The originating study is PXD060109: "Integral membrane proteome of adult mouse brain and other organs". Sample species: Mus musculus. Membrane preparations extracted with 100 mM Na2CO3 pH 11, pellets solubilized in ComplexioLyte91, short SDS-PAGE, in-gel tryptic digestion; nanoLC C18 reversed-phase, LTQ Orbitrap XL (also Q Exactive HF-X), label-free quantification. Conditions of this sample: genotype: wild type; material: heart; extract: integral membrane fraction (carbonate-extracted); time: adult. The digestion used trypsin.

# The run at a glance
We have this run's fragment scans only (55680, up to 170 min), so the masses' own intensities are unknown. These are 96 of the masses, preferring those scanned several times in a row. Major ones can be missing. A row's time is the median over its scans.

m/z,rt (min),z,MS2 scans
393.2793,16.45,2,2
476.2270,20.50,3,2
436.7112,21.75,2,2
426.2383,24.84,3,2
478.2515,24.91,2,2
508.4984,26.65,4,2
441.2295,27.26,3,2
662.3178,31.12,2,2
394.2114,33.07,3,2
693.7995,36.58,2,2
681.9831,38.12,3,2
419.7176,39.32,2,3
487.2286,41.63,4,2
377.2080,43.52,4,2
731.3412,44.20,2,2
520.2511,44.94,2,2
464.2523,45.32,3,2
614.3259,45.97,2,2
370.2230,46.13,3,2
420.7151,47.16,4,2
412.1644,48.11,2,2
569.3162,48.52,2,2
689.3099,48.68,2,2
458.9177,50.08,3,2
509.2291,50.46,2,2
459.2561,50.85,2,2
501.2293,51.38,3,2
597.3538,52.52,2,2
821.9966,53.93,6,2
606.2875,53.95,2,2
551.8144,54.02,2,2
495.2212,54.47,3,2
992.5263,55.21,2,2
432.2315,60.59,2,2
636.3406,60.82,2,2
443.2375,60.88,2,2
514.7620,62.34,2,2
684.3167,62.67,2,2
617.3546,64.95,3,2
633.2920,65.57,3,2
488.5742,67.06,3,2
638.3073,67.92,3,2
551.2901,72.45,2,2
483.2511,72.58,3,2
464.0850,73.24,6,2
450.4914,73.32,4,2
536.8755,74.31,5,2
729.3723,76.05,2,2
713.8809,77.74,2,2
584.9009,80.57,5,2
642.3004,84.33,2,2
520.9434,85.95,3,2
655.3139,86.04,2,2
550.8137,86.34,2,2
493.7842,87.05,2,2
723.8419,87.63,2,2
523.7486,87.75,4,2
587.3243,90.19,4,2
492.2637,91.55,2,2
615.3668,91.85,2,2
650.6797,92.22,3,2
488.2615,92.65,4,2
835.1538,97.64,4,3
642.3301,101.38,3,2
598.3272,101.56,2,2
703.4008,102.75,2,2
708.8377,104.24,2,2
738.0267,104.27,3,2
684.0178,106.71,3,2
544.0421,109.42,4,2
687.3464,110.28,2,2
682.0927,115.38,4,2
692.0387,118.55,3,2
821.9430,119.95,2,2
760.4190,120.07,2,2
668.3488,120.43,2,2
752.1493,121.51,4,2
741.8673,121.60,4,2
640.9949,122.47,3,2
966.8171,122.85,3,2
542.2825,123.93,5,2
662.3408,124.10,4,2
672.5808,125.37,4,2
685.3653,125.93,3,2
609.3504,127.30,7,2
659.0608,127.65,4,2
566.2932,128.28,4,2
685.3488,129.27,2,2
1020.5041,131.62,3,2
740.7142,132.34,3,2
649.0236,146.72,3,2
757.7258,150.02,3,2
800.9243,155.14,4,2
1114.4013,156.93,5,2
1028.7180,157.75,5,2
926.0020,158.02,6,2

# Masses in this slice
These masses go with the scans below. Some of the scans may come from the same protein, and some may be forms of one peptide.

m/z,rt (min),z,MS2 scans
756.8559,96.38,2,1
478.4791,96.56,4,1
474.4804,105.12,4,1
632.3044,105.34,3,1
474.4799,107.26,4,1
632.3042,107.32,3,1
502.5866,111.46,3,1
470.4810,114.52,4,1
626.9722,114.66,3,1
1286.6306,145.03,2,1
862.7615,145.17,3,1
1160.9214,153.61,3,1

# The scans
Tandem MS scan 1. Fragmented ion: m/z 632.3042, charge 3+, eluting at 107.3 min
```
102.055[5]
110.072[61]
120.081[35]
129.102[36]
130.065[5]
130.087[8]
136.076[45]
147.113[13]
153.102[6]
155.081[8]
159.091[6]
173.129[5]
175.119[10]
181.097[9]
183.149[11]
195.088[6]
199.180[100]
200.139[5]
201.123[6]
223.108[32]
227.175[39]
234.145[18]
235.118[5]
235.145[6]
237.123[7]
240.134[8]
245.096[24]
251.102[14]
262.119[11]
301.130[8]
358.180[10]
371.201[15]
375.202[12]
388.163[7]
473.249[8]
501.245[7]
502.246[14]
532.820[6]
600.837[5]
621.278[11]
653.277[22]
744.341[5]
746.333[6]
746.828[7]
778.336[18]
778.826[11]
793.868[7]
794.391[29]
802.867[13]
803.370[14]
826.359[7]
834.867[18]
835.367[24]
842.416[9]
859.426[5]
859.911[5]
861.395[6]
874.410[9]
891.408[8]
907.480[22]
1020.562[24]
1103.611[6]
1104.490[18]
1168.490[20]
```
Assigned peaks: a2 at 199.180 | H immonium at 110.072 | Y immonium at 136.076 | b2 at 227.175 | y1-H2O at 129.102 | F immonium at 120.081 | int(SY-CO) at 223.108 | y13++ isotope at 835.367 | y10++ at 653.277 | y9 at 1168.490 | y9-CH4SO at 1104.490 | y13++ at 834.867 | y2 at 234.145 | y3 at 371.201 | y4 at 502.246 | int(SY) at 251.102 | y13-CH4SO++ isotope at 803.370 | y1 at 147.113 | y13-CH4SO++ at 802.867 | y10-CH4SO++ at 621.278 | y1-NH3 at 130.087 | y14++ at 891.408 | int(YH) at 301.130 | int(LSYH) at 501.245 | y13-NH3++ at 826.359 | int(SYH) at 388.163 | y7-CH4SO at 861.395 | W immonium at 159.091 | int(HG) at 195.088 | int(LS) at 201.123 | E immonium at 102.055 | int(LS-CO) at 173.129
Sequence: LLLSYHGWM[Oxidation]FEMHSK (prob. 98%)
From: Carnitine O-palmitoyltransferase 1, muscle isoform (Cpt1b, Q924X2)

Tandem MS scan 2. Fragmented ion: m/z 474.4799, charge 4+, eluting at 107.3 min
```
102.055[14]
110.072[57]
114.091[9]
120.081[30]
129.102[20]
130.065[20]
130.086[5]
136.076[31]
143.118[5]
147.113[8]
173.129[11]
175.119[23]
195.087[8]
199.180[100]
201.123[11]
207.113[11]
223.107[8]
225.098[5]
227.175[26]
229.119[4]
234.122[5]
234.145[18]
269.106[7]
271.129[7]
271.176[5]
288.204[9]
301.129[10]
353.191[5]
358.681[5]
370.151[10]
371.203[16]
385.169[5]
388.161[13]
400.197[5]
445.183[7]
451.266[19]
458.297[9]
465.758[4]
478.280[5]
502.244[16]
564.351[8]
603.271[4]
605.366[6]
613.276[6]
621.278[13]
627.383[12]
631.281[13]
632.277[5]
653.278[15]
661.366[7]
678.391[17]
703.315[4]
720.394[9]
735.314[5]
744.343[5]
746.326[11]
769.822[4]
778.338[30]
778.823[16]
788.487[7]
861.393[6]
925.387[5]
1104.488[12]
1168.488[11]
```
Same neutral mass as scan 1, at another charge and at about the same time. The peaks in common include that scan's b2, y1, y2, y3, y4, y9 and y10++.
Assigned peaks: a2 at 199.180 | H immonium at 110.072 | Y immonium at 136.076 | F immonium at 120.081 | b2 at 227.175 | y1-H2O at 129.102 | y2 at 234.145 | y4 at 502.244 | y3 at 371.203 | y10++ at 653.278 | E immonium at 102.055 | int(SYH) at 388.161 | y10-CH4SO++ at 621.278 | y5 at 631.281 | y9-CH4SO at 1104.488 | int(LS) at 201.123 | y9 at 1168.488 | int(LS-CO) at 173.129 | int(YH) at 301.129 | int(SYH-H2O) at 370.151 | int(HG) at 195.087 | y1 at 147.113 | int(MH) at 269.106 | int(SYHG) at 445.183 | y5-H2O at 613.276 | y7-CH4SO at 861.393 | y7 at 925.387 | y3-H2O at 353.191 | y1-NH3 at 130.086 | int(HS) at 225.098
Sequence: LLLSYHGWM[Oxidation]FEMHSK (prob. 99%)
From: Carnitine O-palmitoyltransferase 1, muscle isoform (Cpt1b, Q924X2)

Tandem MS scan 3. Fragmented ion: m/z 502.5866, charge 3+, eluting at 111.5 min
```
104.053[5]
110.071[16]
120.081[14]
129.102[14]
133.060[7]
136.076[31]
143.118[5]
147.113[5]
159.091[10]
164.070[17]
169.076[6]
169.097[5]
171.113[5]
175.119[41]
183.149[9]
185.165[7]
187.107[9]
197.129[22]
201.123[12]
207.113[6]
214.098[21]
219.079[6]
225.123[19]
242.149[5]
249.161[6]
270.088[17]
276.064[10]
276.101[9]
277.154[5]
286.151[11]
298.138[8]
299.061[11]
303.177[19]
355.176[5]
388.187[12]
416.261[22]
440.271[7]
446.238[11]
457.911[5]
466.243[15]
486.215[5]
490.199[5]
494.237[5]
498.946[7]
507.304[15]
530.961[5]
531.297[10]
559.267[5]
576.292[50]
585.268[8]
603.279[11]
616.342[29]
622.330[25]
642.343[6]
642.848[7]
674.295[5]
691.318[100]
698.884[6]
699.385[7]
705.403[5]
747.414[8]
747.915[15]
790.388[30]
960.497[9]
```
Assigned peaks: y5 at 691.318 | y4 at 576.292 | y1 at 175.119 | y6 at 790.388 | y3 at 416.261 | y2 at 303.177 | y2-NH3 at 286.151 | b6 at 603.279 | a2 at 187.107 | int(SMG) at 276.101 | y8 at 960.497 | b6-H2O at 585.268 | M immonium at 104.053 | y5-NH3 at 674.295 | y4-NH3 at 559.267
Sequence: VDISMGLVDC[Carbamidomethyl]IQR (prob. 99%)
From: Carnitine O-palmitoyltransferase 1, muscle isoform (Cpt1b, Q924X2)

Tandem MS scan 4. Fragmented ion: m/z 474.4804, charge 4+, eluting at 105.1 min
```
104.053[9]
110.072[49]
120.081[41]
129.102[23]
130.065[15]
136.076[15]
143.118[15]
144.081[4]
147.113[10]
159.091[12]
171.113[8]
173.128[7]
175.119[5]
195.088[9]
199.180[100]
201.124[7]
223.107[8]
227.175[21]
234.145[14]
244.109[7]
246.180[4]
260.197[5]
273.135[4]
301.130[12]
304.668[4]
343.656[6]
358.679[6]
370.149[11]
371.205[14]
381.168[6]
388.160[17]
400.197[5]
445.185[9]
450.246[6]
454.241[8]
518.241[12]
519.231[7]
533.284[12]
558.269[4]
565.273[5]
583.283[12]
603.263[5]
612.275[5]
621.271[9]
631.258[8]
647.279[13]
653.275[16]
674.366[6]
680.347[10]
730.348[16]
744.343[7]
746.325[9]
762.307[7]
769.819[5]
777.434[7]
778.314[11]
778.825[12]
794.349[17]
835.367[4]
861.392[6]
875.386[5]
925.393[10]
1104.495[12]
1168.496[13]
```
Same neutral mass as scan 1, in a different charge state, but 2 min earlier. A modification may sit on another residue here, which would move the fragments between the two sites. The peaks in common include scan 1's b2, y1, y2, y3, y9 and y10++.
Assigned peaks: a2 at 199.180 | H immonium at 110.072 | F immonium at 120.081 | y1-H2O at 129.102 | b2 at 227.175 | y6 at 794.349 | int(SYH) at 388.160 | y10++ at 653.275 | y6-CH4SO at 730.348 | Y immonium at 136.076 | y3 at 371.205 | y2 at 234.145 | y5 at 647.279 | y9 at 1168.496 | int(YH) at 301.130 | y4 at 518.241 | W immonium at 159.091 | y9-CH4SO at 1104.495 | y5-CH4SO at 583.283 | int(SYH-H2O) at 370.149 | y12++ at 778.314 | y1 at 147.113 | y7 at 925.393 | y12-CH4SO++ at 746.325 | int(SYHG) at 445.185 | M immonium at 104.053 | int(HG) at 195.088 | y4-CH4SO at 454.241 | int(LS-CO) at 173.128 | int(LS) at 201.124 | int(GW) at 244.109 | int(HGW) at 381.168 | y7-CH4SO at 861.392 | y12-NH3++ at 769.819 | int(YH-CO) at 273.135
Sequence: LLLSYHGWMFEM[Oxidation]HSK (prob. 99%)
From: Carnitine O-palmitoyltransferase 1, muscle isoform (Cpt1b, Q924X2)

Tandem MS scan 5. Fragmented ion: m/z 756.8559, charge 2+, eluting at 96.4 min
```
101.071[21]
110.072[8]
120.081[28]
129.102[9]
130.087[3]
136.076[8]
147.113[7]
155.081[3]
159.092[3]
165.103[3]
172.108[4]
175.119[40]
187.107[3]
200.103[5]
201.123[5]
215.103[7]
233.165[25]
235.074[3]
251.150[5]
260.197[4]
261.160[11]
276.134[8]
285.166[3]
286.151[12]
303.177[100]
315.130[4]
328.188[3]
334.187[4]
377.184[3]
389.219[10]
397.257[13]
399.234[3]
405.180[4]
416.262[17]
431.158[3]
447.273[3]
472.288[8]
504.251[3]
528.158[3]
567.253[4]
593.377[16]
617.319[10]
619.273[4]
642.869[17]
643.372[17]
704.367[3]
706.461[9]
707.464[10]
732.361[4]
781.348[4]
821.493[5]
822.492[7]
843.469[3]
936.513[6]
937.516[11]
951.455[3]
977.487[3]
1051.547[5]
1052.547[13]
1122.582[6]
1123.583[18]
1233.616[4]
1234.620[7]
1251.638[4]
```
Compared with scan 3, the neutral mass is about 6.96 Da heavier. Recurring here: that scan's y1, y2 and y3.
Assigned peaks: y2 at 303.177 | y1 at 175.119 | Q immonium at 101.071 | y3 at 416.262 | y2-NH3 at 286.151 | b2 at 215.103 | b6 at 619.273 | int(ISM[Oxidation]G) at 405.180 | b7 at 732.361 | y4 at 567.253 | y6 at 781.348 | y8 at 951.455 | y2-H2O at 285.166 | y3-NH3 at 399.234 | a7 at 704.367 | a2 at 187.107 | b3 at 328.188
Sequence: VDISM[Oxidation]GLVDC[Trioxidation]IQR (prob. 90%)
From: Carnitine O-palmitoyltransferase 1, muscle isoform (Cpt1b, Q924X2)

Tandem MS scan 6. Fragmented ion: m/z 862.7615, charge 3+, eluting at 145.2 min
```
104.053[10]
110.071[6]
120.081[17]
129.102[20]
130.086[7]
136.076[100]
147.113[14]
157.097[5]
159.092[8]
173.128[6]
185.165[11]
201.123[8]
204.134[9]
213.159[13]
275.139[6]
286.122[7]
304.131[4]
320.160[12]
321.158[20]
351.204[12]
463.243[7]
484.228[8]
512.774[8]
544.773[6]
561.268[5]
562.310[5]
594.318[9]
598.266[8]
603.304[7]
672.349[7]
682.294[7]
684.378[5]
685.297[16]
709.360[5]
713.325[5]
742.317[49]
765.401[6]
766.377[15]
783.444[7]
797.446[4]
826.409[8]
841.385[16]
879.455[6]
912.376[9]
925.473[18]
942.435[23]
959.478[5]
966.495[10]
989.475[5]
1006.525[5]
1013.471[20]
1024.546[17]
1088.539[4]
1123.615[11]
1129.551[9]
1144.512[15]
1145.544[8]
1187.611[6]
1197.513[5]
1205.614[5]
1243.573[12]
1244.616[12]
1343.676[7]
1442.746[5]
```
Assigned peaks: Y immonium at 136.076 | y6 at 742.317 | y8 at 942.435 | y2 at 321.158 | a2 at 129.102 | y9 at 1013.471 | y7 at 841.385 | y5 at 685.297 | y10 at 1144.512 | y1 at 147.113 | int(LV) at 213.159 | b12 at 1244.616 | y11 at 1243.573 | b3 at 320.160 | int(LV-CO) at 185.165 | M immonium at 104.053 | y3 at 484.228 | int(TV) at 201.123 | y4 at 598.266 | W immonium at 159.092 | y1-NH3 at 130.086 | int(TV-CO) at 173.128 | b6 at 561.268 | b2 at 157.097 | y2-NH3 at 304.131
Sequence: GVYPGSPTSWLVVVMATVGSNYC[Propionamide]K (prob. 90%)
From: Carnitine O-palmitoyltransferase 1, muscle isoform (Cpt1b, Q924X2)

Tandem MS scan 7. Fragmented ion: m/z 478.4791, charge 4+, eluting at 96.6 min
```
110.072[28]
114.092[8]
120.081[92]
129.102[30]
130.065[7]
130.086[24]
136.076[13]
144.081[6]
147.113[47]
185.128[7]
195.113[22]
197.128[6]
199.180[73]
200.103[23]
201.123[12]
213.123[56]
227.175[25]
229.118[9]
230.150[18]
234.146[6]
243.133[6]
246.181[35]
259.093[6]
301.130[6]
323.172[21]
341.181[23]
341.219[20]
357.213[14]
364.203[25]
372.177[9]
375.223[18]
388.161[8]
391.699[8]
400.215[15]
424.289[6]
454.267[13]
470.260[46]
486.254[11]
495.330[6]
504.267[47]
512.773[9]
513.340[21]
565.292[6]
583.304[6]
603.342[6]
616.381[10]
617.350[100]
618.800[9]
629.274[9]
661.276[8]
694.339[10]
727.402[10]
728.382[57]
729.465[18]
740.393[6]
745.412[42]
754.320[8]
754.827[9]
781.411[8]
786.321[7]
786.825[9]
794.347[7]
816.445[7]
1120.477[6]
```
Relative to scan 4, this peptide measures about 15.99 Da heavier. The peaks in common include scan 4's b2, y1, y2 and y6. Shifted by that mass, divided by the ion's charge: that scan's y10++ to 661.276, y12++ to 786.321.
Assigned peaks: F immonium at 120.081 | a2 at 199.180 | y1 at 147.113 | y1-H2O at 129.102 | H immonium at 110.072 | b2 at 227.175 | y1-NH3 at 130.086 | Y immonium at 136.076 | b6 at 727.402 | y5-H2O at 629.274 | y12-CH4SO++ isotope at 754.827 | y12++ isotope at 786.825 | y12-CH4SO++ at 754.320 | int(SYH) at 388.161 | y10++ at 661.276 | y12++ at 786.321 | y6 at 794.347 | y2 at 234.146
Sequence: LLLSYHGWM[Oxidation]FEM[Oxidation]HSK (prob. 99%)
From: Carnitine O-palmitoyltransferase 1, muscle isoform (Cpt1b, Q924X2)

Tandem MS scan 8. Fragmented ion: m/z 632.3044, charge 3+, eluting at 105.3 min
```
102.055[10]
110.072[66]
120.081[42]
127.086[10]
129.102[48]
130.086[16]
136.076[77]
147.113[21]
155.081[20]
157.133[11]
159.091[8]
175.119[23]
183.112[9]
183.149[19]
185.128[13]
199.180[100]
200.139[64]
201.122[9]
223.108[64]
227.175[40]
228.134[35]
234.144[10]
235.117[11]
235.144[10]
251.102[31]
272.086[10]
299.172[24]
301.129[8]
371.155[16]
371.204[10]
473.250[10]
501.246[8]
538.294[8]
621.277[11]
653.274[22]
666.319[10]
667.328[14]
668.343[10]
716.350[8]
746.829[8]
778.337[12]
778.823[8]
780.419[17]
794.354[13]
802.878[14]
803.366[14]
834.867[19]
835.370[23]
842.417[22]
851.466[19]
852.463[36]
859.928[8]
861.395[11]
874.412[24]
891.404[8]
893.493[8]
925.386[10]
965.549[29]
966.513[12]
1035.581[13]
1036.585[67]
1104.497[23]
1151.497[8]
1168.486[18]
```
The same precursor as scan 1, but 2 min earlier. A modification may sit on another residue here, which would move the fragments between the two sites. The peaks in common include scan 1's b2, y1, y2, y3, y9, y10++, y13++ and y14++.
Assigned peaks: a2 at 199.180 | Y immonium at 136.076 | H immonium at 110.072 | y1-H2O at 129.102 | F immonium at 120.081 | b2 at 227.175 | y13++ isotope at 835.370 | y9-CH4SO at 1104.497 | y10++ at 653.274 | y1 at 147.113 | y13++ at 834.867 | y9 at 1168.486 | y1-NH3 at 130.086 | y6 at 794.354 | y12++ at 778.337 | y7-CH4SO at 861.395 | y10-CH4SO++ at 621.277 | y3 at 371.204 | E immonium at 102.055 | y2 at 234.144 | y7 at 925.386 | W immonium at 159.091 | int(LSYH) at 501.246 | y14++ at 891.404
Sequence: LLLSYHGWMFEM[Oxidation]HSK (prob. 95%)
From: Carnitine O-palmitoyltransferase 1, muscle isoform (Cpt1b, Q924X2)

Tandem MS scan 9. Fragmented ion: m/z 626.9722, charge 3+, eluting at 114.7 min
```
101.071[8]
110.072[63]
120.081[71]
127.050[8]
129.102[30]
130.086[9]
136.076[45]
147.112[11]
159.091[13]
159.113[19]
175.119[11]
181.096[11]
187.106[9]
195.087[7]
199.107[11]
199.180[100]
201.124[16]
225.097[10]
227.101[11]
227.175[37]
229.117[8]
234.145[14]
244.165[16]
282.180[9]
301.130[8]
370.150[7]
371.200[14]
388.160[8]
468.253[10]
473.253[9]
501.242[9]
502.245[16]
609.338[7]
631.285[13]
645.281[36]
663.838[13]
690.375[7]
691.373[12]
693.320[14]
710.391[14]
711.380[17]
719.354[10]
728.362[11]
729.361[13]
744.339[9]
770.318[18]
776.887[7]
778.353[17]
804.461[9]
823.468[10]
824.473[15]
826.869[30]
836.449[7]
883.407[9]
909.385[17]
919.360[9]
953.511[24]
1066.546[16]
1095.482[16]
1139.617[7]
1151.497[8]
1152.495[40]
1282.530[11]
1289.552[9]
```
Compared with scan 2, this peptide measures about 16.00 Da lighter. Shared peaks include that scan's b2, y1, y2, y3, y4 and y5. Moved by the same mass, divided by the ion's charge: scan 2's y7 to 909.385, y9 to 1152.495, y10++ to 645.281.
Assigned peaks: a2 at 199.180 | F immonium at 120.081 | H immonium at 110.072 | Y immonium at 136.076 | y9 at 1152.495 | b2 at 227.175 | y10++ at 645.281 | y13++ at 826.869 | y1-H2O at 129.102 | y12++ at 770.318 | y6 at 778.353 | y7 at 909.385 | int(LS) at 201.124 | y8 at 1095.482 | y4 at 502.245 | y3 at 371.200 | y2 at 234.145 | y5 at 631.285 | W immonium at 159.091 | y1 at 147.112 | int(HS) at 225.097 | y14++ at 883.407 | int(LSYH) at 501.242 | y1-NH3 at 130.086 | y10 at 1289.552 | int(YH) at 301.130 | int(SYH) at 388.160 | int(SYH-H2O) at 370.150 | int(HG) at 195.087
Sequence: LLLSYHGWMFEMHSK (prob. 99%)
From: Carnitine O-palmitoyltransferase 1, muscle isoform (Cpt1b, Q924X2)

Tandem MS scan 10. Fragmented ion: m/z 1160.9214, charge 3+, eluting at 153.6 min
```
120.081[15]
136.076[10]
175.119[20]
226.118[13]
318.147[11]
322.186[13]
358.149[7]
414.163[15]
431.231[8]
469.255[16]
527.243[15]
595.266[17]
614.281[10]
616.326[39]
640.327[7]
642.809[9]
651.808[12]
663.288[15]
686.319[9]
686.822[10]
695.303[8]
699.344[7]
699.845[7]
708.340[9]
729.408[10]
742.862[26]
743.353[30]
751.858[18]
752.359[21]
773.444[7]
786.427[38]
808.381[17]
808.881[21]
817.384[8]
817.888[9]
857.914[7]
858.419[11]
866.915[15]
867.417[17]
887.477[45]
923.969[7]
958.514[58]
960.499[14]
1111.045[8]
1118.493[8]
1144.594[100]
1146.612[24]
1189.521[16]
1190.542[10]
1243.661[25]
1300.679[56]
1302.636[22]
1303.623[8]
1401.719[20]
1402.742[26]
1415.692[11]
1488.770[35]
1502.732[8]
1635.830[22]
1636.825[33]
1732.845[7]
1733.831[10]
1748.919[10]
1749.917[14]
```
Assigned peaks: y9 at 1144.594 | y8 at 958.514 | y11 at 1300.679 | y7 at 887.477 | y4 at 616.326 | y6 at 786.427 | y13 at 1488.770 | y14 isotope at 1636.825 | b14-NH3++ at 743.353 | b14-H2O++ at 742.862 | y10 at 1243.661 | y20++ at 1146.612 | y14 at 1635.830 | b14++ isotope at 752.359 | b15-NH3++ at 808.881 | y1 at 175.119 | y12 at 1401.719 | b14++ at 751.858 | b16++ isotope at 867.417 | b15-H2O++ at 808.381 | b11++ at 595.266 | y3 at 469.255 | b11 at 1189.521 | int(PQTEA) at 527.243 | F immonium at 120.081 | b6 at 663.288 | b16++ at 866.915 | y15 isotope at 1749.917 | y2 at 322.186 | int(PQ) at 226.118 | b12++ at 651.808 | int(SMV) at 318.147 | b13 at 1415.692 | b16-NH3++ at 858.419 | y5 at 729.408 | y15 at 1748.919 | Y immonium at 136.076 | b12-H2O++ at 642.809 | b15++ isotope at 817.888 | b13++ at 708.340 | b14 at 1502.732 | b10 at 1118.493 | b21-NH3++ at 1111.045 | b15++ at 817.384 | int(LSMV) at 431.231 | b16-H2O++ at 857.914 | b16 at 1732.845 | int(PQTEAL) at 640.327 | b13-NH3++ at 699.845 | b3 at 358.149 | b13-H2O++ at 699.344
Sequence: YGHFGTPQTEALLSMVIFSTGVWATGIFFFR (prob. 99%)
From: Carnitine O-palmitoyltransferase 1, muscle isoform (Cpt1b, Q924X2)

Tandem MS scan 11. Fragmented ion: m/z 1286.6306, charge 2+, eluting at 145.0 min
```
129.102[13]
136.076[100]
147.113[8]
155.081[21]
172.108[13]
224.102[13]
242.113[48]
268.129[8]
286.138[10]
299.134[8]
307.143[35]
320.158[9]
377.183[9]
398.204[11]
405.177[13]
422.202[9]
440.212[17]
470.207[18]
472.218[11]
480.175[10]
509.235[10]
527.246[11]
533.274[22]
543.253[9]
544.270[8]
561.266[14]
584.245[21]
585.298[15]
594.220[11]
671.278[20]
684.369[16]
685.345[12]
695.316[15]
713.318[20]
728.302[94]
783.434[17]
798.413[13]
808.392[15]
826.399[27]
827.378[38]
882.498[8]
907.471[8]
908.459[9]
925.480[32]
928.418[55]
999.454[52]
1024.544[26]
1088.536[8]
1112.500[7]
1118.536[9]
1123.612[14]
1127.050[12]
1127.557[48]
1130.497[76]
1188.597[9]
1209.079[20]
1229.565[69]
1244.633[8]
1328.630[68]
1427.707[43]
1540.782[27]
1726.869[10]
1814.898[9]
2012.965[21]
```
Compared with scan 6, this peptide measures about 14.02 Da lighter. Recurring here: that scan's b3, b6, b12 and y1. Shifted by that mass: scan 6's y2 to 307.143, y3 to 470.207, y4 to 584.245, y5 to 671.278, y6 to 728.302.
Assigned peaks: Y immonium at 136.076 | y6 at 728.302 | y10 at 1130.497 | y11 at 1229.565 | y12 at 1328.630 | y8 at 928.418 | y9 at 999.454 | int(PGS) at 242.113 | b11-H2O at 1127.557 | y13 at 1427.707 | y7 at 827.378 | y2 at 307.143 | y14 at 1540.782 | a6 at 533.274 | y4 at 584.245 | int(PG) at 155.081 | y5 at 671.278 | y3 at 470.207 | int(PGSPT) at 440.212 | int(PTSWLV) at 684.369 | int(PTSWL) at 585.298 | b6 at 561.266 | int(PGS-H2O) at 224.102 | int(YPGS) at 405.177 | a2 at 129.102 | y21++ at 1127.050 | int(PGSPTS) at 527.246 | int(PTSW) at 472.218 | y15 at 1726.869 | int(SPT) at 286.138 | y21-NH3++ at 1118.536 | b3 at 320.158 | b6-H2O at 543.253 | int(SPT-H2O) at 268.129 | b12 at 1244.633 | y1 at 147.113
Sequence: GVYPGSPTSWLVVVMATVGSNYC[Carbamidomethyl]K (prob. 99%)
From: Carnitine O-palmitoyltransferase 1, muscle isoform (Cpt1b, Q924X2)

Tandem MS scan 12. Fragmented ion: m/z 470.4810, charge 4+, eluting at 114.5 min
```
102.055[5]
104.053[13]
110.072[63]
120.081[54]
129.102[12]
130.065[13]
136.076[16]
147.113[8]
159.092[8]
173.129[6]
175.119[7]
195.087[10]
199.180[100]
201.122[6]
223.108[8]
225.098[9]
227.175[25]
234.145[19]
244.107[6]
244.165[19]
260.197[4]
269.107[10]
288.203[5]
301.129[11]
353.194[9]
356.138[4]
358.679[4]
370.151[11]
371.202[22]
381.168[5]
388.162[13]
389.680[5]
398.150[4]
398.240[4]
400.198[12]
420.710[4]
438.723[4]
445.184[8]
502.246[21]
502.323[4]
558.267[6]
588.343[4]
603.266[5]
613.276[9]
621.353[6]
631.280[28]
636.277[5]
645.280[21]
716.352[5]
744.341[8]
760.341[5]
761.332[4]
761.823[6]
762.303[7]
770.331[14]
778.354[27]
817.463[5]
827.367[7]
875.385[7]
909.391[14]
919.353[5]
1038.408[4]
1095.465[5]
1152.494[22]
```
The same neutral mass as scan 9, in a different charge state and at about the same time. Recurring here: scan 9's y4, y5, y6, y7, y8, y9, y10++ and y12++.
Assigned peaks: a2 at 199.180 | H immonium at 110.072 | F immonium at 120.081 | y5 at 631.280 | y6 at 778.354 | b2 at 227.175 | y9 at 1152.494 | y3 at 371.202 | y4 at 502.246 | y10++ at 645.280 | y2 at 234.145 | Y immonium at 136.076 | y12++ at 770.331 | y7 at 909.391 | int(SYH) at 388.162 | M immonium at 104.053 | y1-H2O at 129.102 | int(YH) at 301.129 | int(SYH-H2O) at 370.151 | int(MH) at 269.107 | int(HG) at 195.087 | y5-H2O at 613.276 | int(HS) at 225.098 | y3-H2O at 353.194 | y1 at 147.113 | W immonium at 159.092 | int(SYHG) at 445.184 | int(LS) at 201.122 | int(GW) at 244.107 | int(LS-CO) at 173.129 | y12-NH3++ at 761.823 | y6++ at 389.680 | y10-H2O++ at 636.277 | y8 at 1095.465 | E immonium at 102.055 | y6-H2O at 760.341 | y6-NH3++ at 381.168 | int(EMH) at 398.150 | y6-NH3 at 761.332 | int(MHS) at 356.138
Sequence: LLLSYHGWMFEMHSK (prob. 99%)
From: Carnitine O-palmitoyltransferase 1, muscle isoform (Cpt1b, Q924X2)

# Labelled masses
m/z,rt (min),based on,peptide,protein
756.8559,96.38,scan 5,VDISM[Oxidation]GLVDC[Trioxidation]IQR,Cpt1b
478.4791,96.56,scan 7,LLLSYHGWM[Oxidation]FEM[Oxidation]HSK,Cpt1b
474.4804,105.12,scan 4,LLLSYHGWMFEM[Oxidation]HSK,Cpt1b
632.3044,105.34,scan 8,LLLSYHGWMFEM[Oxidation]HSK,Cpt1b
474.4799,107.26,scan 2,LLLSYHGWM[Oxidation]FEMHSK,Cpt1b
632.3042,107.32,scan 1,LLLSYHGWM[Oxidation]FEMHSK,Cpt1b
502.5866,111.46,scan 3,VDISMGLVDC[Carbamidomethyl]IQR,Cpt1b
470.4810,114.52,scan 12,LLLSYHGWMFEMHSK,Cpt1b
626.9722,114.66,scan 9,LLLSYHGWMFEMHSK,Cpt1b
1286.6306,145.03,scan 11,GVYPGSPTSWLVVVMATVGSNYC[Carbamidomethyl]K,Cpt1b
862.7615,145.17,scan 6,GVYPGSPTSWLVVVMATVGSNYC[Propionamide]K,Cpt1b
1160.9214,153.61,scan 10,YGHFGTPQTEALLSMVIFSTGVWATGIFFFR,Cpt1b

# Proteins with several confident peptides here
- Scans 1, 2, 3, 4, 5, 6, 7, 8, 9, 10, 11 and 12: 4 peptides of Carnitine O-palmitoyltransferase 1, muscle isoform (Cpt1b, Q924X2). These scans cover residues 53-89, 95-125 and 130-144 of its 772 residues.